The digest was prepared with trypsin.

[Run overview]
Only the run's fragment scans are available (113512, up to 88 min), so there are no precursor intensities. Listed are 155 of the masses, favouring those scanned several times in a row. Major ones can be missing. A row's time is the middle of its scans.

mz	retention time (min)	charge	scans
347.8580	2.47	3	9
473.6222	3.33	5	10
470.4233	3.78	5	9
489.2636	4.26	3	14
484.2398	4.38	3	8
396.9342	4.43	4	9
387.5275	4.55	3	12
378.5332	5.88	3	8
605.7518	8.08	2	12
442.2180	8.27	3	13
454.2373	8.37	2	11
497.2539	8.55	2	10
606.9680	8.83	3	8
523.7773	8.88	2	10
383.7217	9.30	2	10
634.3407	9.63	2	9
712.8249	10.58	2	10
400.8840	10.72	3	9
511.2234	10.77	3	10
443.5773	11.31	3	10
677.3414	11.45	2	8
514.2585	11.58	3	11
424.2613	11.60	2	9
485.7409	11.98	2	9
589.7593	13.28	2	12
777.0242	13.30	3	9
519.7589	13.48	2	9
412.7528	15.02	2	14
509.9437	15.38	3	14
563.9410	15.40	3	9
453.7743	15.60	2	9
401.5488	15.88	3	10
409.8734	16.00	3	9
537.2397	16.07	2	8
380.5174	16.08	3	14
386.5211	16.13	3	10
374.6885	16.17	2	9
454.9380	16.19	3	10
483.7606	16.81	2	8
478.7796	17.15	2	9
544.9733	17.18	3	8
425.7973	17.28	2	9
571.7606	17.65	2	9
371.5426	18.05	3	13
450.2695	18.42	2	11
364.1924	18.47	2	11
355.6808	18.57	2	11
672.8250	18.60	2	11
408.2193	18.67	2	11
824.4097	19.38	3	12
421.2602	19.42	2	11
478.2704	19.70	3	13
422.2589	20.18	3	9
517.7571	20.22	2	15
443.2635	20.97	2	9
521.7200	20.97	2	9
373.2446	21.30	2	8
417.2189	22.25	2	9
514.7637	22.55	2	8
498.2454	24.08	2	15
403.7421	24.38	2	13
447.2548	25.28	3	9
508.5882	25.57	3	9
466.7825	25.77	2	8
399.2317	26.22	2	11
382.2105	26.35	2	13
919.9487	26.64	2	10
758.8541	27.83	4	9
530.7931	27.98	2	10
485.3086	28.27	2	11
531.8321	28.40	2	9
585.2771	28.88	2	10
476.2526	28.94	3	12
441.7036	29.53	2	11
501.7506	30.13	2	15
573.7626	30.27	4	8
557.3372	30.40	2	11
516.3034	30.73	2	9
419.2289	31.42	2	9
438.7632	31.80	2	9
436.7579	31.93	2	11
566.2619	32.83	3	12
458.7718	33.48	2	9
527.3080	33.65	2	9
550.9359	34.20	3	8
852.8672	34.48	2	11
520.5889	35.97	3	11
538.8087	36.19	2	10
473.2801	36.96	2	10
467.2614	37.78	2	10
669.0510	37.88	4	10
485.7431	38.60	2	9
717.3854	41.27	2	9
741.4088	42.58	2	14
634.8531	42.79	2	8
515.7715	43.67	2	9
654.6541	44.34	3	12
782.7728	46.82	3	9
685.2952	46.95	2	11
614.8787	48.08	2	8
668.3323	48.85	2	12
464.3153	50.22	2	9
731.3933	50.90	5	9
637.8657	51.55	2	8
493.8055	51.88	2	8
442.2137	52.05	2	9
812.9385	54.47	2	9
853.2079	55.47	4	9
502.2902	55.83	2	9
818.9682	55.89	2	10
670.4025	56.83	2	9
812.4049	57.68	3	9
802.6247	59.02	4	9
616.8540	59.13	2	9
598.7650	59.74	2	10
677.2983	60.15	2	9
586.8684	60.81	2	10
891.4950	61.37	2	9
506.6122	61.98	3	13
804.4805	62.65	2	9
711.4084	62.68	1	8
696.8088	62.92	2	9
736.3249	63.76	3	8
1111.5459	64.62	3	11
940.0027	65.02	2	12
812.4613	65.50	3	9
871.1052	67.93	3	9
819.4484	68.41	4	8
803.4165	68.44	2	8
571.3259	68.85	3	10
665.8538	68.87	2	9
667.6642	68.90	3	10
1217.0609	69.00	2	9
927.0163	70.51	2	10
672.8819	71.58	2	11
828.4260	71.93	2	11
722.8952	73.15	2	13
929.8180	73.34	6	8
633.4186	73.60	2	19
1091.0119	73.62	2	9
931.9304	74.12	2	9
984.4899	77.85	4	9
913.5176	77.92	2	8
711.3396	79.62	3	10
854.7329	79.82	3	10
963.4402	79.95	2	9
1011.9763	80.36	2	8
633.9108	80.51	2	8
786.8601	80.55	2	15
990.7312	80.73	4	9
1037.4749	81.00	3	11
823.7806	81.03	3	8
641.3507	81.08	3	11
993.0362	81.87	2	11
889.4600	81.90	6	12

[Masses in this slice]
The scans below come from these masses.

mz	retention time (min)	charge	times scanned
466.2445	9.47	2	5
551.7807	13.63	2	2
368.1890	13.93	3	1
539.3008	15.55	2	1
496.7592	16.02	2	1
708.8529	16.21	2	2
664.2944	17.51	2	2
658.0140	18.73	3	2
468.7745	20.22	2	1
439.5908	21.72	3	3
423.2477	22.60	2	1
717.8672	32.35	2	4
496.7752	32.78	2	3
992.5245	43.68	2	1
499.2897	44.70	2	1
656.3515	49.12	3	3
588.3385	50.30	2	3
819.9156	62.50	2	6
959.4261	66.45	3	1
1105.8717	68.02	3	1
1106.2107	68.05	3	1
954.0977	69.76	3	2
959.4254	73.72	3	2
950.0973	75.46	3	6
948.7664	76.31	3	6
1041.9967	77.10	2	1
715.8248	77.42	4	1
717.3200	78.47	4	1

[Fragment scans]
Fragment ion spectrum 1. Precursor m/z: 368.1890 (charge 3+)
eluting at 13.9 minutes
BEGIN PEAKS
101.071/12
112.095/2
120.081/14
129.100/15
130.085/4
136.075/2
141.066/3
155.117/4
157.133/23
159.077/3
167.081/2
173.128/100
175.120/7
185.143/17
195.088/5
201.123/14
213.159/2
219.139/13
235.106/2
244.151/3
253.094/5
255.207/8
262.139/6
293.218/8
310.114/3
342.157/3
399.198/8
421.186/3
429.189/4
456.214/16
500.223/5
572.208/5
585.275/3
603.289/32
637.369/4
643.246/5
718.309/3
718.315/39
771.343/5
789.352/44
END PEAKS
Top hit: TVLADFGHDK
Certainty: 99%
What each peak is:
immonium F 120.081
y1-17 130.085
a2 173.128
int(GH) 195.088
b2 201.123
int(VL) 213.159
int(HD) 253.094
y2 262.139
int(GHD) 310.114
int(FGH) 342.157
y3 399.198
y5-18 585.275
y5 603.289
y6 718.315
y7-18 771.343
y7 789.352

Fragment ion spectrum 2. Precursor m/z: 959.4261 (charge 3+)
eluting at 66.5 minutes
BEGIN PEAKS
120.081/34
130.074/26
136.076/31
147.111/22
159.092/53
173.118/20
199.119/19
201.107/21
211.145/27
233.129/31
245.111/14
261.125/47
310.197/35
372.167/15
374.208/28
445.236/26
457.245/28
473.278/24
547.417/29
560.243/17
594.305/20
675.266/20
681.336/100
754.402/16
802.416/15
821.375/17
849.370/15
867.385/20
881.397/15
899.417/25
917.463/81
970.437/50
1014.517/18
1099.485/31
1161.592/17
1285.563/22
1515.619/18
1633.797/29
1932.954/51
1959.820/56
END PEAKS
Top hit: YPIVSIEDPFAEDDWEAW(diox)SHFYK
Certainty: 90%
What each peak is:
immonium F 120.081
immonium Y 136.076
y1 147.111
immonium W 159.092
int(PI) 211.145
a2 233.129
b2 261.125
int(SHF) 372.167
b3 374.208
y3 457.245
b4 473.278
y4 594.305
int(PFAEDD) 675.266
y5 681.336
y6-18 881.397
b8 917.463
y7 970.437
b9 1014.517
y8 1099.485
b10 1161.592
y9 1285.563
y11 1515.619
y15 1959.820

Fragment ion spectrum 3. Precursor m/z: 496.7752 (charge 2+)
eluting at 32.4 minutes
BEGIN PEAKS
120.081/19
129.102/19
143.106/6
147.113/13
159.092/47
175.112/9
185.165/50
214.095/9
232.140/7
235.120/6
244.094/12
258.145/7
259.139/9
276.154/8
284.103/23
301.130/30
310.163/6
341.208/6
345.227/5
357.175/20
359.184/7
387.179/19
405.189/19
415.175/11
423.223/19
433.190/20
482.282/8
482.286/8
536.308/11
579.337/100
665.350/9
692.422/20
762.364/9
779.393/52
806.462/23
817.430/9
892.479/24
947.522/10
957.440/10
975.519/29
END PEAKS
Top hit: WNLPHLGR
Certainty: 99%
What each peak is:
immonium W 159.092
y2 232.140
b2-17 284.103
b2 301.130
y3 345.227
y4 482.282
y5 579.337
y6 692.422
y7 806.462
Looks chimeric with: VLNELFEK, charge 2, m/z 496.28; its peaks: y1 147.113, y2 276.154, y3 423.223, y4 536.308, y5 665.350, y6 779.393, y7 892.479

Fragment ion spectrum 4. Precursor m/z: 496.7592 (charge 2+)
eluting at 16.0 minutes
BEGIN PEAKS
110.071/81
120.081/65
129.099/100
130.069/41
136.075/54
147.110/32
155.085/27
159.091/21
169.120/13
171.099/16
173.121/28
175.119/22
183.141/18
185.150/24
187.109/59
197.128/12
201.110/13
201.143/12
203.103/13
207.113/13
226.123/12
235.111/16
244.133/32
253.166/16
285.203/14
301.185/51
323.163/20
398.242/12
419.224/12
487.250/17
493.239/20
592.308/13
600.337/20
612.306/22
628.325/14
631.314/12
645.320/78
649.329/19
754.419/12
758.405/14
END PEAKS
Top hit: FSLPESNAK
Certainty: 90%
What each peak is:
immonium F 120.081
y1 147.110
y4-18^2+ 201.110
a2 207.113
b2 235.111
y6^2+ 323.163
y4 419.224
y6 645.320
y7 758.405
Looks chimeric with: LKADEAYVIGEPGK, charge 3, m/z 497.27; its peaks: y3 301.185, y5 487.250, y6 600.337, b6 628.325

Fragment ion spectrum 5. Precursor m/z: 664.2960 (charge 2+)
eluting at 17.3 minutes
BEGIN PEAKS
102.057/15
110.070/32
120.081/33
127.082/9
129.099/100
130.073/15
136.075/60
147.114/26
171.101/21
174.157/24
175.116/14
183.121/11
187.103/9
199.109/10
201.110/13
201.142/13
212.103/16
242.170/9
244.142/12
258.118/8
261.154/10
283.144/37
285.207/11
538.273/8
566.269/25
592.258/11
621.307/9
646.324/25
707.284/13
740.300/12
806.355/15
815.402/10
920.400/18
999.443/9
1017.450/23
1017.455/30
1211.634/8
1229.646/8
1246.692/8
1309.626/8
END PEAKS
Top hit: YFPNVDN(deam)TDNK
Certainty: 85%
Competing matches: YFPNVDNTDN(deam)K, probability 10%
What each peak is, assuming the first:
immonium F 120.081
immonium Y 136.075
y1 147.114
y2 261.154
a2 283.144
y5 592.258
b5 621.307
y6 707.284
y7 806.355
y8 920.400
y9-18 999.443
y9 1017.450

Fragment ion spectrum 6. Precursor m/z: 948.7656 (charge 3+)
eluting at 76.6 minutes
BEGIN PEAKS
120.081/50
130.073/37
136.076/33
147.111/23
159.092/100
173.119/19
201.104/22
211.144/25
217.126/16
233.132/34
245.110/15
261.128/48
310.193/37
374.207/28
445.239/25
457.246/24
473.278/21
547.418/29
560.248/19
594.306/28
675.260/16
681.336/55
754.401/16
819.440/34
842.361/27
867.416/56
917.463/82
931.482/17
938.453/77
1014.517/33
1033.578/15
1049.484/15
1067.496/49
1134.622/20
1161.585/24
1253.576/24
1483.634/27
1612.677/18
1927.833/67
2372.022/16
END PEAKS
Relative to scan 2, this peptide measures about 31.98 Da lighter. The peaks in common include scan 2's b4, b8, b9, b10, y1, y3, y4 and y5. Moved by the same mass: that scan's y7 to 938.453, y8 to 1067.496, y9 to 1253.576, y11 to 1483.634, y15 to 1927.833.
Top hit: YPIVSIEDPFAEDDWEAWSHFYK
Certainty: 99%
What each peak is:
immonium F 120.081
immonium Y 136.076
y1 147.111
immonium W 159.092
int(PI) 211.144
a2 233.132
b3 374.207
y3 457.246
b4 473.278
y4 594.306
int(PFAEDD) 675.260
y5 681.336
y13^2+ 842.361
y6 867.416
b8 917.463
y7 938.453
b9 1014.517
y8-18 1049.484
y8 1067.496
b10 1161.585
y9 1253.576
y11 1483.634
y12 1612.677
y15 1927.833
y19 2372.022

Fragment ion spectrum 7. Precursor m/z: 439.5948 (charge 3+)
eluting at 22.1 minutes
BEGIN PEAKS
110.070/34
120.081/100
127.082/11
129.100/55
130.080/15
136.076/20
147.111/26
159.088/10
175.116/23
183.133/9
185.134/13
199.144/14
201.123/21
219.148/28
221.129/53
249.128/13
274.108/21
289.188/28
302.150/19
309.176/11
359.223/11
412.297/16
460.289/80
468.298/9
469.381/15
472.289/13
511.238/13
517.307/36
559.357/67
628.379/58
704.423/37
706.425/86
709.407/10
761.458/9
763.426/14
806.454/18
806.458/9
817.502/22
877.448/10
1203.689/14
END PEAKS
Top hit: ISDAIIHVLHAK
Certainty: 85%
What each peak is:
immonium H 110.070
y1 147.111
b2 201.123
y4 468.298
y6 704.423
y7 817.502
y11 1203.689

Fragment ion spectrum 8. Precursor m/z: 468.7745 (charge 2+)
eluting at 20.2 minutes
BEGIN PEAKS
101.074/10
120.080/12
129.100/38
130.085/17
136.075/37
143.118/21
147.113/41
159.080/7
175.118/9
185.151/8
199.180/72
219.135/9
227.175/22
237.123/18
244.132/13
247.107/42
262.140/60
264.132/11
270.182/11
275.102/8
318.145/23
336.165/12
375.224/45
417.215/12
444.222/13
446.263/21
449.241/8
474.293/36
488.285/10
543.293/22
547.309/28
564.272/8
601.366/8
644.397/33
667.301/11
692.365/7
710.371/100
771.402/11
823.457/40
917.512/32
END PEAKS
Top hit: ILYTALDK
Certainty: 99%
What each peak is:
y1-17 130.085
immonium Y 136.075
y1 147.113
a2 199.180
b2 227.175
y2-18 244.132
y2 262.140
y3 375.224
y4 446.263
int(LYTA) 449.241
y5 547.309
y6-18 692.365
y6 710.371
y7 823.457

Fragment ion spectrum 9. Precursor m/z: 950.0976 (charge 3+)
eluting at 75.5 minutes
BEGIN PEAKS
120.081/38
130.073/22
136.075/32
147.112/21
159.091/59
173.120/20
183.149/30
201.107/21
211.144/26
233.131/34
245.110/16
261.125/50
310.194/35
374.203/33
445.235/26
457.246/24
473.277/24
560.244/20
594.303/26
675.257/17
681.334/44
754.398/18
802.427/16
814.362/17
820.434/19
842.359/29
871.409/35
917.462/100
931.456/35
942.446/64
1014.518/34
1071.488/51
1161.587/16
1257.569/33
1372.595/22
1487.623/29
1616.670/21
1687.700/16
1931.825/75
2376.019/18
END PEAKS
Against scan 6, this peptide measures about 4.00 Da heavier. Shared peaks include that scan's b4, b8, b9, b10, y1, y3, y4 and y5. Shifted by that mass: that scan's y6 to 871.409, y7 to 942.446, y8 to 1071.488, y9 to 1257.569, y11 to 1487.623.
Top hit: YPIVSIEDPFAEDDWEAW(kyn)SHFYK
Certainty: 90%
What each peak is:
immonium F 120.081
immonium Y 136.075
y1 147.112
immonium W 159.091
int(PI-28) 183.149
int(PI) 211.144
a2 233.131
b2 261.125
b3 374.203
y3 457.246
b4 473.277
y4 594.303
int(PFAEDD) 675.257
y5 681.334
b7 802.427
y6 871.409
b8 917.462
y7 942.446
b9 1014.518
y8 1071.488
b10 1161.587
y9 1257.569
y10 1372.595
y11 1487.623
y12 1616.670
y13 1687.700
y15 1931.825
y19 2376.019

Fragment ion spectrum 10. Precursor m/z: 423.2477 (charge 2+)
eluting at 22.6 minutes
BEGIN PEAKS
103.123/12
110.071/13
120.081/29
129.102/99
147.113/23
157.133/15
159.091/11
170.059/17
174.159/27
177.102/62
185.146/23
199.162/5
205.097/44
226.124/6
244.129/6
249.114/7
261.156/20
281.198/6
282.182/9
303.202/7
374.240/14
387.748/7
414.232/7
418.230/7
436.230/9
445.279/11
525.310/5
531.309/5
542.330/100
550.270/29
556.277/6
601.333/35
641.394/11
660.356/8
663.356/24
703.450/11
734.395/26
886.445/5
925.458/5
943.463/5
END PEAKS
Top hit: GFVPALNK
Certainty: 99%
What each peak is:
immonium F 120.081
y1-18 129.102
y1 147.113
a2 177.102
b2 205.097
y2-17 244.129
y2 261.156
int(PAL) 282.182
y3 374.240
y4 445.279
y5 542.330
y6 641.394

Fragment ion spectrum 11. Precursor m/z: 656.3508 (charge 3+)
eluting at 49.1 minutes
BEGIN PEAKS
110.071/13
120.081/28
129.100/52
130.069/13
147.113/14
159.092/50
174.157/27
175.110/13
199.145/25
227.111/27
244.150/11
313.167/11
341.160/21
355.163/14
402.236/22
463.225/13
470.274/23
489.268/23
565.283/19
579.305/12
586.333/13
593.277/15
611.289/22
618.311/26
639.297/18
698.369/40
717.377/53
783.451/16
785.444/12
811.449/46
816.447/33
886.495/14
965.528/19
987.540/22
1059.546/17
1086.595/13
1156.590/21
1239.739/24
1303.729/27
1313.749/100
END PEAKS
Top hit: KGGNIPMIPGWVVESPTGK
Certainty: 99%
What each peak is:
y1 147.113
immonium W 159.092
int(PGW) 341.160
y4 402.236
b5 470.274
y5 489.268
y6 618.311
b7 698.369
y7 717.377
a8 783.451
b8 811.449
y8 816.447
b10 965.528
y10 1059.546
y11 1156.590

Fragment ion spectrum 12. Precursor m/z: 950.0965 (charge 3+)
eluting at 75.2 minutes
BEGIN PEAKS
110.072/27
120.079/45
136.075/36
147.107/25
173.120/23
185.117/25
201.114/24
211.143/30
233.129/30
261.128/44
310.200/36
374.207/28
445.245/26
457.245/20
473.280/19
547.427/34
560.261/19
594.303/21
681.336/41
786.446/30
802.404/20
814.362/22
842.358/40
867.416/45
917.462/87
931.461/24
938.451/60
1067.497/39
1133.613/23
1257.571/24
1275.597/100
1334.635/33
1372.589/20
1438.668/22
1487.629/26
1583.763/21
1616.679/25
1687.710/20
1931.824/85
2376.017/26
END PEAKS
Same precursor as scan 9 and at about the same time. A modification may sit on another residue here, which would move the fragments between the two sites. The peaks in common include that scan's y5, y9, y10, y11, y12, y13, y15 and y19.
Top hit: YPIVSIEDPFAEDDW(kyn)EAWSHFYK
Certainty: 90%
What each peak is:
immonium H 110.072
immonium F 120.079
immonium Y 136.075
int(PI) 211.143
a2 233.129
b3 374.207
y3 457.245
b4 473.280
y4 594.303
y5 681.336
y6 867.416
b8 917.462
y7 938.451
y8 1067.497
y9 1257.571
y10 1372.589
y11 1487.629
y12 1616.679
y13 1687.710
y15 1931.824
y19 2376.017

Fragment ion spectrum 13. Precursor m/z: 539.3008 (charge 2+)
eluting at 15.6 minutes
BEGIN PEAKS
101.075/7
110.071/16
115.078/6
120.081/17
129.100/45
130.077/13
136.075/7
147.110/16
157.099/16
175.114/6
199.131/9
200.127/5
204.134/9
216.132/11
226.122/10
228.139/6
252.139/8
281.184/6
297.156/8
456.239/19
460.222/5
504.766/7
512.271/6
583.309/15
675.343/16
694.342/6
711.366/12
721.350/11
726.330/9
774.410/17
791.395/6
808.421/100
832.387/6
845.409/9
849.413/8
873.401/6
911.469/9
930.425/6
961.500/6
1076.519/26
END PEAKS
Top hit: GVLPQAYTTK
Certainty: 99%
What each peak is:
a2 129.100
immonium Y 136.075
b2 157.099
int(PQA) 297.156
int(PQAY) 460.222
y4 512.271
y5 583.309
y6-17 694.342
y6 711.366
y7-17 791.395
y7 808.421

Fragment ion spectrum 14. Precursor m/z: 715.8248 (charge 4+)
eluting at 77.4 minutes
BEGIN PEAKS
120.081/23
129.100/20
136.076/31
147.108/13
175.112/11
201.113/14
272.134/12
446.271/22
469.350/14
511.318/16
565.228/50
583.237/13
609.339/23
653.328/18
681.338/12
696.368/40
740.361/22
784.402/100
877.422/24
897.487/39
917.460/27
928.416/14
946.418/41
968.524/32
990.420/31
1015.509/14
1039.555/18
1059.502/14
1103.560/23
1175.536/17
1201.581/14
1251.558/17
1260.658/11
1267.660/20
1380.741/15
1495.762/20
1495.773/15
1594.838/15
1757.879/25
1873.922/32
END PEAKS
Top hit: YPIVSIEDP(ox)FAEDDWEAWSHFYK
Certainty: 10%
Competing matches: YPIVSIEDPFAEDDWEAW(ox)SHFYK, probability 10%; YPIVSIEDPFAEDDW(ox)EAWSHFYK, probability 5%
What each peak is, assuming the first:
immonium F 120.081
immonium Y 136.076
y5 681.338
b8 917.460

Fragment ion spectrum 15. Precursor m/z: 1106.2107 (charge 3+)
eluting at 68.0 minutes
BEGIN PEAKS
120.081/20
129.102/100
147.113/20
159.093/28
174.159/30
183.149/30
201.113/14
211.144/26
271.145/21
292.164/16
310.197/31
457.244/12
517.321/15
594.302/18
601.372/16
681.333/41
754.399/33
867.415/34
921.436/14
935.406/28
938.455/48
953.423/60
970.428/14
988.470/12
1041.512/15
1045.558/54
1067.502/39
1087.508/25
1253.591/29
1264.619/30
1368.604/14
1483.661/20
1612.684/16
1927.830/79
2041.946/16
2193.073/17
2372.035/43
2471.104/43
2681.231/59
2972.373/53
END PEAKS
Top hit: LVEKYPIVSIEDPFAEDDWEAWSHFYK picked at isotope +3
Certainty: 90%
What each peak is:
immonium F 120.081
y1-18 129.102
y1 147.113
immonium W 159.093
int(PI-28) 183.149
int(PI) 211.144
y3 457.244
y4 594.302
y5 681.333
y6 867.415
y7-17 921.436
y7 938.455
y8 1067.502
y9 1253.591
y10 1368.604
y12 1612.684
y15 1927.830
y19 2372.035
y20 2471.104
y22 2681.231
y24 2972.373

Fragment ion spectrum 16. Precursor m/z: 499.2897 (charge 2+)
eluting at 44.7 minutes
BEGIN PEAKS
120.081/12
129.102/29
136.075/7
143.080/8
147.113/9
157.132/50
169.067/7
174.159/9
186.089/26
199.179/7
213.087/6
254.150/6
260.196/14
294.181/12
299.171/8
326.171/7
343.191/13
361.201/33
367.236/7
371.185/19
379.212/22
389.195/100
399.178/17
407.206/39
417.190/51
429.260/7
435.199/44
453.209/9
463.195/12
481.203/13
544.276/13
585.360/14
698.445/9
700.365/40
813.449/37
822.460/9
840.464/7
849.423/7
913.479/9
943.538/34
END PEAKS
Top hit: ALLGVSYFK
Certainty: 99%
What each peak is:
immonium F 120.081
y1-18 129.102
immonium Y 136.075
y1 147.113
a2 157.132
y2 294.181
y4 544.276
y6 700.365
y7 813.449

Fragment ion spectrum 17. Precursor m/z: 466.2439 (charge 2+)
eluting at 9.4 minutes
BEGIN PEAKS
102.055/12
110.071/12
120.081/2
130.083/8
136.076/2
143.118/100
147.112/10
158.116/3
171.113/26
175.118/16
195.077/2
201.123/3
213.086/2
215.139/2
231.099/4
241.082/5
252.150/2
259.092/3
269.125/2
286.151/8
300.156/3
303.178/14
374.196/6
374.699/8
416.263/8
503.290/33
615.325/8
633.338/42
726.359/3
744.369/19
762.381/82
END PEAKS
Top hit: GLEESLQR
Certainty: 99%
What each peak is:
immonium E 102.055
a2 143.118
b2 171.113
y1 175.118
int(SL) 201.123
int(EE-28) 231.099
int(EE-18) 241.082
y4^2+ 252.150
int(EE) 259.092
y2-17 286.151
b3 300.156
y2 303.178
y3 416.263
y4 503.290

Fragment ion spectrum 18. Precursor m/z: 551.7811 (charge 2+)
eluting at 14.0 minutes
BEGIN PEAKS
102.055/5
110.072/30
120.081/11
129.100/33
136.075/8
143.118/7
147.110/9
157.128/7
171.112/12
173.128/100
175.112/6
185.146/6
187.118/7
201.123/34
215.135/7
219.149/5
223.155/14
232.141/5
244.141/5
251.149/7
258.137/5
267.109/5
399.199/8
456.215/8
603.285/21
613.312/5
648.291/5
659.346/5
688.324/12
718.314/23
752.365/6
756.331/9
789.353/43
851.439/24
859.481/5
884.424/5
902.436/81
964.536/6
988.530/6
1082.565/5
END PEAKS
Same neutral mass as scan 1, at another charge and at about the same time. Shared peaks include that scan's b2, y3, y5, y6 and y7.
Top hit: TVLADFGHDK
Certainty: 99%
What each peak is:
immonium H 110.072
immonium F 120.081
a2 173.128
b2 201.123
y3 399.199
y4 456.215
y5 603.285
y6 718.314
y7 789.353
y8-18 884.424
y8 902.436

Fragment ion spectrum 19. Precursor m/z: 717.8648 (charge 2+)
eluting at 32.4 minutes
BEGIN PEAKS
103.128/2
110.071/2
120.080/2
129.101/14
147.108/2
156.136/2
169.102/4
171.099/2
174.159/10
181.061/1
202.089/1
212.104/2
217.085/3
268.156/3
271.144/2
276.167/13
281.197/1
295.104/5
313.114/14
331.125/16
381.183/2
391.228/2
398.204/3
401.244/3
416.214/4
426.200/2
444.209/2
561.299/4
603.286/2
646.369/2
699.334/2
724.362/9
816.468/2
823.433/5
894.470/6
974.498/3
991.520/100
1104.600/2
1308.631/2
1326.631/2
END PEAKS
Top hit: ESNIPAVYGIDTR
Certainty: 99%
What each peak is:
b2 217.085
y2 276.167
b3-18 313.114
b3 331.125
a4 416.214
b4-18 426.200
b4 444.209
y5 561.299
y6 724.362
y7 823.433
y8 894.470
y9-17 974.498
y9 991.520
y10 1104.600

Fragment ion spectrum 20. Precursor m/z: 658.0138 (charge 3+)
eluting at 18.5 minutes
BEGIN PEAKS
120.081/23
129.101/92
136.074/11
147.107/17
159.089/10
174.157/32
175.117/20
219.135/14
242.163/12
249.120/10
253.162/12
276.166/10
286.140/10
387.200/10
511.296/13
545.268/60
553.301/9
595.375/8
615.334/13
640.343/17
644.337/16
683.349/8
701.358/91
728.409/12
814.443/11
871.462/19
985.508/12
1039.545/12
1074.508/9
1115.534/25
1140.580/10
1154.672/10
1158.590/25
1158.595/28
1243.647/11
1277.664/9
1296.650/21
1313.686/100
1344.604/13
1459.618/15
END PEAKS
Top hit: IRPTM(ox)IGTTNGLGVGTPDR
Certainty: 80%
Competing matches: IRP(ox)TMIGTTNGLGVGTPDR, probability 20%
What each peak is, assuming the first:
y1 175.117
y3 387.200
y5 545.268
b5 615.334
y6 644.337
y7-18 683.349
y7 701.358
b6 728.409
y8 814.443
y9 871.462
y10 985.508
b11-18 1140.580
b11 1158.595

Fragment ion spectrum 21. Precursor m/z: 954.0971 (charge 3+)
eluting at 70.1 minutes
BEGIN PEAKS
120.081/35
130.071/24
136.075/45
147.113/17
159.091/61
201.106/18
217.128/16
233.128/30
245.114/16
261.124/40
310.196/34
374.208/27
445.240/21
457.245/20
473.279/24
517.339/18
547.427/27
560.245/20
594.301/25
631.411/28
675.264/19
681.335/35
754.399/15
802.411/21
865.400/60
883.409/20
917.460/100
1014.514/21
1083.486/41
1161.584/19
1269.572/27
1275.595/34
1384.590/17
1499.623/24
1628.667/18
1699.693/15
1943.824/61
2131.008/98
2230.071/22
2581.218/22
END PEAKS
Relative to scan 6, the neutral mass is about 15.99 Da heavier. Recurring here: scan 6's b4, b8, b9, b10, y1, y3, y4 and y5. Moved by the same mass: that scan's y6 to 883.409, y8 to 1083.486, y9 to 1269.572, y11 to 1499.623, y12 to 1628.667.
Top hit: YPIVSIEDPFAEDDWEAW(ox)SHFYK
Certainty: 90%
What each peak is:
immonium F 120.081
immonium Y 136.075
y1 147.113
immonium W 159.091
a2 233.128
b2 261.124
b3 374.208
y3 457.245
b4 473.279
y4 594.301
int(PFAEDD) 675.264
y5 681.335
y6-18 865.400
y6 883.409
b8 917.460
b9 1014.514
y8 1083.486
b10 1161.584
y9 1269.572
y10 1384.590
y11 1499.623
y12 1628.667
y13 1699.693
y15 1943.824

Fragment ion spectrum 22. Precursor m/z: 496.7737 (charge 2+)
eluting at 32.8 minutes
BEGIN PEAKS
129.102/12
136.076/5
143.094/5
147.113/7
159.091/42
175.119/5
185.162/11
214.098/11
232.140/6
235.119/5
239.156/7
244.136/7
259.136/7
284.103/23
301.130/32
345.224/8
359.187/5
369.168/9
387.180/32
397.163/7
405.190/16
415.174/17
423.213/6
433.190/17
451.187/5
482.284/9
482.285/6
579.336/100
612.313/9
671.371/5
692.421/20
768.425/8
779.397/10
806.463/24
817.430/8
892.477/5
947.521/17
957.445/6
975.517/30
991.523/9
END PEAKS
Same precursor as scan 3 and at about the same time. Shared peaks include scan 3's b2, y2, y3, y4, y5, y6 and y7.
Top hit: WNLPHLGR
Certainty: 99%
What each peak is:
immonium W 159.091
y1 175.119
y2 232.140
int(PH) 235.119
b2-17 284.103
b2 301.130
y3 345.224
y4 482.284
y5 579.336
y6 692.421
y7 806.463

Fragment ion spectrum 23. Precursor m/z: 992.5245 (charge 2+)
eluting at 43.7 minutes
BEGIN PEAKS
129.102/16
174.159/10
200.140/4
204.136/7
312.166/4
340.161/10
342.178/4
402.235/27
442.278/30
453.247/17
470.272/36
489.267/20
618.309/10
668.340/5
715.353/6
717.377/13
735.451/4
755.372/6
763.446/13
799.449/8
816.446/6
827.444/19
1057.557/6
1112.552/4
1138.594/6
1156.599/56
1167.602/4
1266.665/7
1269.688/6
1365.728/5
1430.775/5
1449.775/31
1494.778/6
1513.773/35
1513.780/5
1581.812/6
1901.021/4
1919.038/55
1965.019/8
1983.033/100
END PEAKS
Top hit: KGGNIPM(ox)IPGWVVESPTGK picked at isotope +1
Certainty: 85%
Competing matches: KGGNIP(ox)MIPGWVVESPTGK picked at isotope +1, probability 10%
What each peak is, assuming the first:
y1-18 129.102
y2 204.136
b4-17 340.161
int(GGNI) 342.178
y4 402.235
a5 442.278
b5-17 453.247
b5 470.272
y5 489.267
y6 618.309
int(PGWVVE) 668.340
y7 717.377
b8-64 763.446
a8 799.449
y8 816.446
b8 827.444
y11-18 1138.594
y11 1156.599
b11 1167.602
b12 1266.665
y12 1269.688
b13 1365.728
b14-64 1430.775
y14-64 1449.775
b14 1494.778
y14 1513.773
b15 1581.812
prec 1983.033

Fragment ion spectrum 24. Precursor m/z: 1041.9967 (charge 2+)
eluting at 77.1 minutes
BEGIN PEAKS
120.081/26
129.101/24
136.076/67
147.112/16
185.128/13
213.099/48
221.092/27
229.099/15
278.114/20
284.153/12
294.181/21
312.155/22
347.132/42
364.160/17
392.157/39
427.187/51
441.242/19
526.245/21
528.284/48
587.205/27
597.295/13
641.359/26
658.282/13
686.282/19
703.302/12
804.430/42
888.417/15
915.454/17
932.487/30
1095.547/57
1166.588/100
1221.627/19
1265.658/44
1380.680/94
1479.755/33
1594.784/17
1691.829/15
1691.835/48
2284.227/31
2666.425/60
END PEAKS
Top hit: YGGNPDVDVAYQYLSFFK
Certainty: 99%
What each peak is:
immonium F 120.081
y1-18 129.101
immonium Y 136.076
y1 147.112
b2 221.092
b3 278.114
y2 294.181
int(PDV) 312.155
a4 364.160
b4 392.157
y4 528.284
b6-17 587.205
y5 641.359
b7-17 686.282
b7 703.302
y6 804.430
y7-17 915.454
y7 932.487
y8 1095.547
y9 1166.588
y10 1265.658
y11 1380.680
y12 1479.755
y13 1594.784
y14 1691.829

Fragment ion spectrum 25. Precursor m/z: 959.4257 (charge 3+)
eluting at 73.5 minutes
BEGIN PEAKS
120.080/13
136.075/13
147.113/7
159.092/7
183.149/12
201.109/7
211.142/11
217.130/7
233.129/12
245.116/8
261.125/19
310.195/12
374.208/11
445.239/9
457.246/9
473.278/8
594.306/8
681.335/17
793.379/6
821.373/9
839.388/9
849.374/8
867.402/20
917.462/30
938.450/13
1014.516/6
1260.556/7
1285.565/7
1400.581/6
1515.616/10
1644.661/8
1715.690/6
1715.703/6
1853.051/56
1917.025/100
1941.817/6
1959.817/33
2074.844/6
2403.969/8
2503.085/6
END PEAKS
The same precursor as scan 2, but 7 min later. A modification may sit on another residue here, which would move the fragments between the two sites. Shared peaks include that scan's b9, y1, y3, y4, y5, y9, y11 and y15.
Top hit: YPIVSIEDPFAEDDW(diox)EAWSHFYK
Certainty: 85%
What each peak is:
immonium F 120.080
immonium Y 136.075
y1 147.113
immonium W 159.092
int(PI-28) 183.149
int(PI) 211.142
a2 233.129
b2 261.125
b3 374.208
y3 457.246
b4 473.278
y4 594.306
y5 681.335
b8 917.462
y7 938.450
b9 1014.516
y9 1285.565
y10 1400.581
y11 1515.616
y12 1644.661
y13 1715.703
y15-18 1941.817
y15 1959.817
y16 2074.844
y20 2503.085

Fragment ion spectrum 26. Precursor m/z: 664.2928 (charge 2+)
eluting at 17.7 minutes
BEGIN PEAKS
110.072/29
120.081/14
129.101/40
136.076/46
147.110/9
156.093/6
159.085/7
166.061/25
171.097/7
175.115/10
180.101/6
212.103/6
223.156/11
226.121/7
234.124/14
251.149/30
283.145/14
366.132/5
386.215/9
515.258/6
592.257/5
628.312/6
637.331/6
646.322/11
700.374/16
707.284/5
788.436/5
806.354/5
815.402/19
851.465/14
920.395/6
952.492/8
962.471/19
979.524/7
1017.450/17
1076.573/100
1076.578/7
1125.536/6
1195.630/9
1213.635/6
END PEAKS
Top hit: YFPNVDNTDN(deam)K
Certainty: 50%
Competing matches: YFPNVDN(deam)TDNK, probability 45%
What each peak is, assuming the first:
immonium F 120.081
y1-18 129.101
immonium Y 136.076
y1 147.110
a2 283.145
y5 592.257
y6 707.284
y7 806.354
y8 920.395
y9 1017.450

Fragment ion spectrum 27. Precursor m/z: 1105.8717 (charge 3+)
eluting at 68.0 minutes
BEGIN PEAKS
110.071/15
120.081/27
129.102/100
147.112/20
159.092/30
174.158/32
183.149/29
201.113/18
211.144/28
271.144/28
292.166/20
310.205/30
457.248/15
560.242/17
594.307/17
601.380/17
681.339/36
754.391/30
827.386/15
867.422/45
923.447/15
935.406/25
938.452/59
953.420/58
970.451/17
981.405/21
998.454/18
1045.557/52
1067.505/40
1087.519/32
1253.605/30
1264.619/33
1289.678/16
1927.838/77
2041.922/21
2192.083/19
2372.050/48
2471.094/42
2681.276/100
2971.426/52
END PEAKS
Top hit: LVEKYPIVSIEDPFAEDDWEAWSHFYK picked at isotope +2
Certainty: 90%
What each peak is:
immonium H 110.071
immonium F 120.081
y1-18 129.102
y1 147.112
immonium W 159.092
y2-18 292.166
y3 457.248
int(PFAED) 560.242
y4 594.307
y5 681.339
y6 867.422
y7 938.452
y8 1067.505
y15 1927.838
y19 2372.050
y20 2471.094

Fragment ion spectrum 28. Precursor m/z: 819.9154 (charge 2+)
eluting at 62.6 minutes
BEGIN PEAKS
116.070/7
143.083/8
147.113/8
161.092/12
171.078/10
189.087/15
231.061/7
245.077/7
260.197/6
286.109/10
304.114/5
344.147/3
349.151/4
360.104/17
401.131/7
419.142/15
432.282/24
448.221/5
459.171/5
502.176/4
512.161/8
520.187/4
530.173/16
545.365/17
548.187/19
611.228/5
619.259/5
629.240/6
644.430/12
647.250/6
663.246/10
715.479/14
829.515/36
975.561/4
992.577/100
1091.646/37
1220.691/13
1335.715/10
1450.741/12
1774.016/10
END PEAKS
Top hit: STDDEVYNAVITALK
Certainty: 99%
What each peak is:
y1 147.113
a2 161.092
b2-18 171.078
b2 189.087
int(DD) 231.061
int(DE) 245.077
y2 260.197
b3 304.114
int(DEV) 344.147
int(YNA) 349.151
int(DDE) 360.104
b4-18 401.131
b4 419.142
y4 432.282
int(VYNA) 448.221
int(DDEV) 459.171
a5 520.187
b5-18 530.173
y5 545.365
b5 548.187
a6 619.259
b6-18 629.240
y6 644.430
b6 647.250
y8 829.515
y9 992.577
y10 1091.646
y11 1220.691
y12 1335.715
y13 1450.741

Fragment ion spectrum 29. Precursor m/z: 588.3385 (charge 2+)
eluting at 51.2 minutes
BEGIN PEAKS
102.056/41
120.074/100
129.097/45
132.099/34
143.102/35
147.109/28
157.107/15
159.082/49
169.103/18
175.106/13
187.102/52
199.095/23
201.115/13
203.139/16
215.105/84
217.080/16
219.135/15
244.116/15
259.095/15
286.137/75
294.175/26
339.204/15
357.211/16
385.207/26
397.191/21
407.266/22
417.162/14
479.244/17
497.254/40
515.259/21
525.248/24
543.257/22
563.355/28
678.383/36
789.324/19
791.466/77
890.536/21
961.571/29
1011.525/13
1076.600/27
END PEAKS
Top hit: VDAVIDGVLFK
Certainty: 99%
What each peak is:
b2 215.105
b3 286.137
a4 357.211
b4 385.207
y3 407.266
y5 563.355
y6 678.383
y7 791.466
y8 890.536
y9 961.571
y10 1076.600

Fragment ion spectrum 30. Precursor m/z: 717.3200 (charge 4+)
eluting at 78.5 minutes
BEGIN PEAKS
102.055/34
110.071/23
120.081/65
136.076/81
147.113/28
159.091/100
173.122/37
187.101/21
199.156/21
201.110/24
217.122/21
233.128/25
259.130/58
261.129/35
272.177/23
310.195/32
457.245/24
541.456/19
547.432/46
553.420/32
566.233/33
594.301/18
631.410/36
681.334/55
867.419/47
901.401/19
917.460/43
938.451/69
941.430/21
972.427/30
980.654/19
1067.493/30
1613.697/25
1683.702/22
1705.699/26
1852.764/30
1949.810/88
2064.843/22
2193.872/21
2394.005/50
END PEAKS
Compared with scan 6, the neutral mass is about 21.98 Da heavier. The peaks in common include scan 6's b8, y1, y3, y4, y5, y6, y7 and y8. Moved by the same mass: scan 6's y15 to 1949.810, y19 to 2394.005.
Top hit: YPIVSIEDPFAEDDWEAWSHFYK with a sodium ion in place of a proton (+21.982 Da); the site is not settled
Certainty: 90%
What each peak is:
immonium E 102.055
immonium H 110.071
immonium F 120.081
immonium Y 136.076
y1 147.113
immonium W 159.091
a2 233.128
y3 457.245
y4 594.301
y5 681.334
y6 867.419
b8 917.460
y7 938.451
y8 1067.493
b14 1613.697
y13 1705.699
y14 1852.764
y15 1949.810
y16 2064.843
y17 2193.872
y19 2394.005

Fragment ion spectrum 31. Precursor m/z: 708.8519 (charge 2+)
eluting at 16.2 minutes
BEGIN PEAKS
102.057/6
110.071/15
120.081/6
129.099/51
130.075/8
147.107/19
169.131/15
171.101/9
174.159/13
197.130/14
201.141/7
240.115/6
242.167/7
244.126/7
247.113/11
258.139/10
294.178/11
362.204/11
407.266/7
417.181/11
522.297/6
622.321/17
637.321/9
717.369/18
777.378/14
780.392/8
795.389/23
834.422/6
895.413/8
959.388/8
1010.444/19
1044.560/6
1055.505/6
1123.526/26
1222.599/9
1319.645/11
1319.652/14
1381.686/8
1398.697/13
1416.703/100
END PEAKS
Top hit: PPVIDDASPYSQK
Certainty: 99%
What each peak is:
y3 362.204
b4 407.266
b5 522.297
y5 622.321
b6 637.321
b8-18 777.378
y7 780.392
b8 795.389
y8 895.413
y9 1010.444
b10 1055.505
y10 1123.526
y11 1222.599
y12 1319.645
prec 1416.703

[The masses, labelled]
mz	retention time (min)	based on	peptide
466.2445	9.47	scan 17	GLEESLQR
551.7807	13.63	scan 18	TVLADFGHDK
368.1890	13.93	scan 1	TVLADFGHDK
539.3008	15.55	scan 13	GVLPQAYTTK
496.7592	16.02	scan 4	FSLPESNAK
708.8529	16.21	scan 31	PPVIDDASPYSQK
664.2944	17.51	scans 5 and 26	YFPNVDN(deam)TDNK (site uncertain)
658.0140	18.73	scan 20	IRPTM(ox)IGTTNGLGVGTPDR (site uncertain)
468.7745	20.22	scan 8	ILYTALDK
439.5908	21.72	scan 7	ISDAIIHVLHAK
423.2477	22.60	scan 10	GFVPALNK
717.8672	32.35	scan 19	ESNIPAVYGIDTR
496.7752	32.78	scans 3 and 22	WNLPHLGR
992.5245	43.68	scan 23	KGGNIPM(ox)IPGWVVESPTGK picked at isotope +1 (site uncertain)
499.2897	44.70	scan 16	ALLGVSYFK
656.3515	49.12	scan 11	KGGNIPMIPGWVVESPTGK
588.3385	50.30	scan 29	VDAVIDGVLFK
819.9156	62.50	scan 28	STDDEVYNAVITALK
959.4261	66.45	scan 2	YPIVSIEDPFAEDDWEAW(diox)SHFYK
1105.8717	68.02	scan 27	LVEKYPIVSIEDPFAEDDWEAWSHFYK picked at isotope +2
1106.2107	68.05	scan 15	LVEKYPIVSIEDPFAEDDWEAWSHFYK picked at isotope +3
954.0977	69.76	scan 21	YPIVSIEDPFAEDDWEAW(ox)SHFYK
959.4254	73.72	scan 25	YPIVSIEDPFAEDDW(diox)EAWSHFYK
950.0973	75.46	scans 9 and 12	YPIVSIEDPFAEDDW(kyn)EAWSHFYK
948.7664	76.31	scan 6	YPIVSIEDPFAEDDWEAWSHFYK
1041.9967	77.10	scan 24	YGGNPDVDVAYQYLSFFK
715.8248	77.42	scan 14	YPIVSIEDP(ox)FAEDDWEAWSHFYK (only a guess)
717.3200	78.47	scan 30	YPIVSIEDPFAEDDWEAWSHFYK and a sodium ion in place of a proton (+21.982 Da), position not fixed by the fragments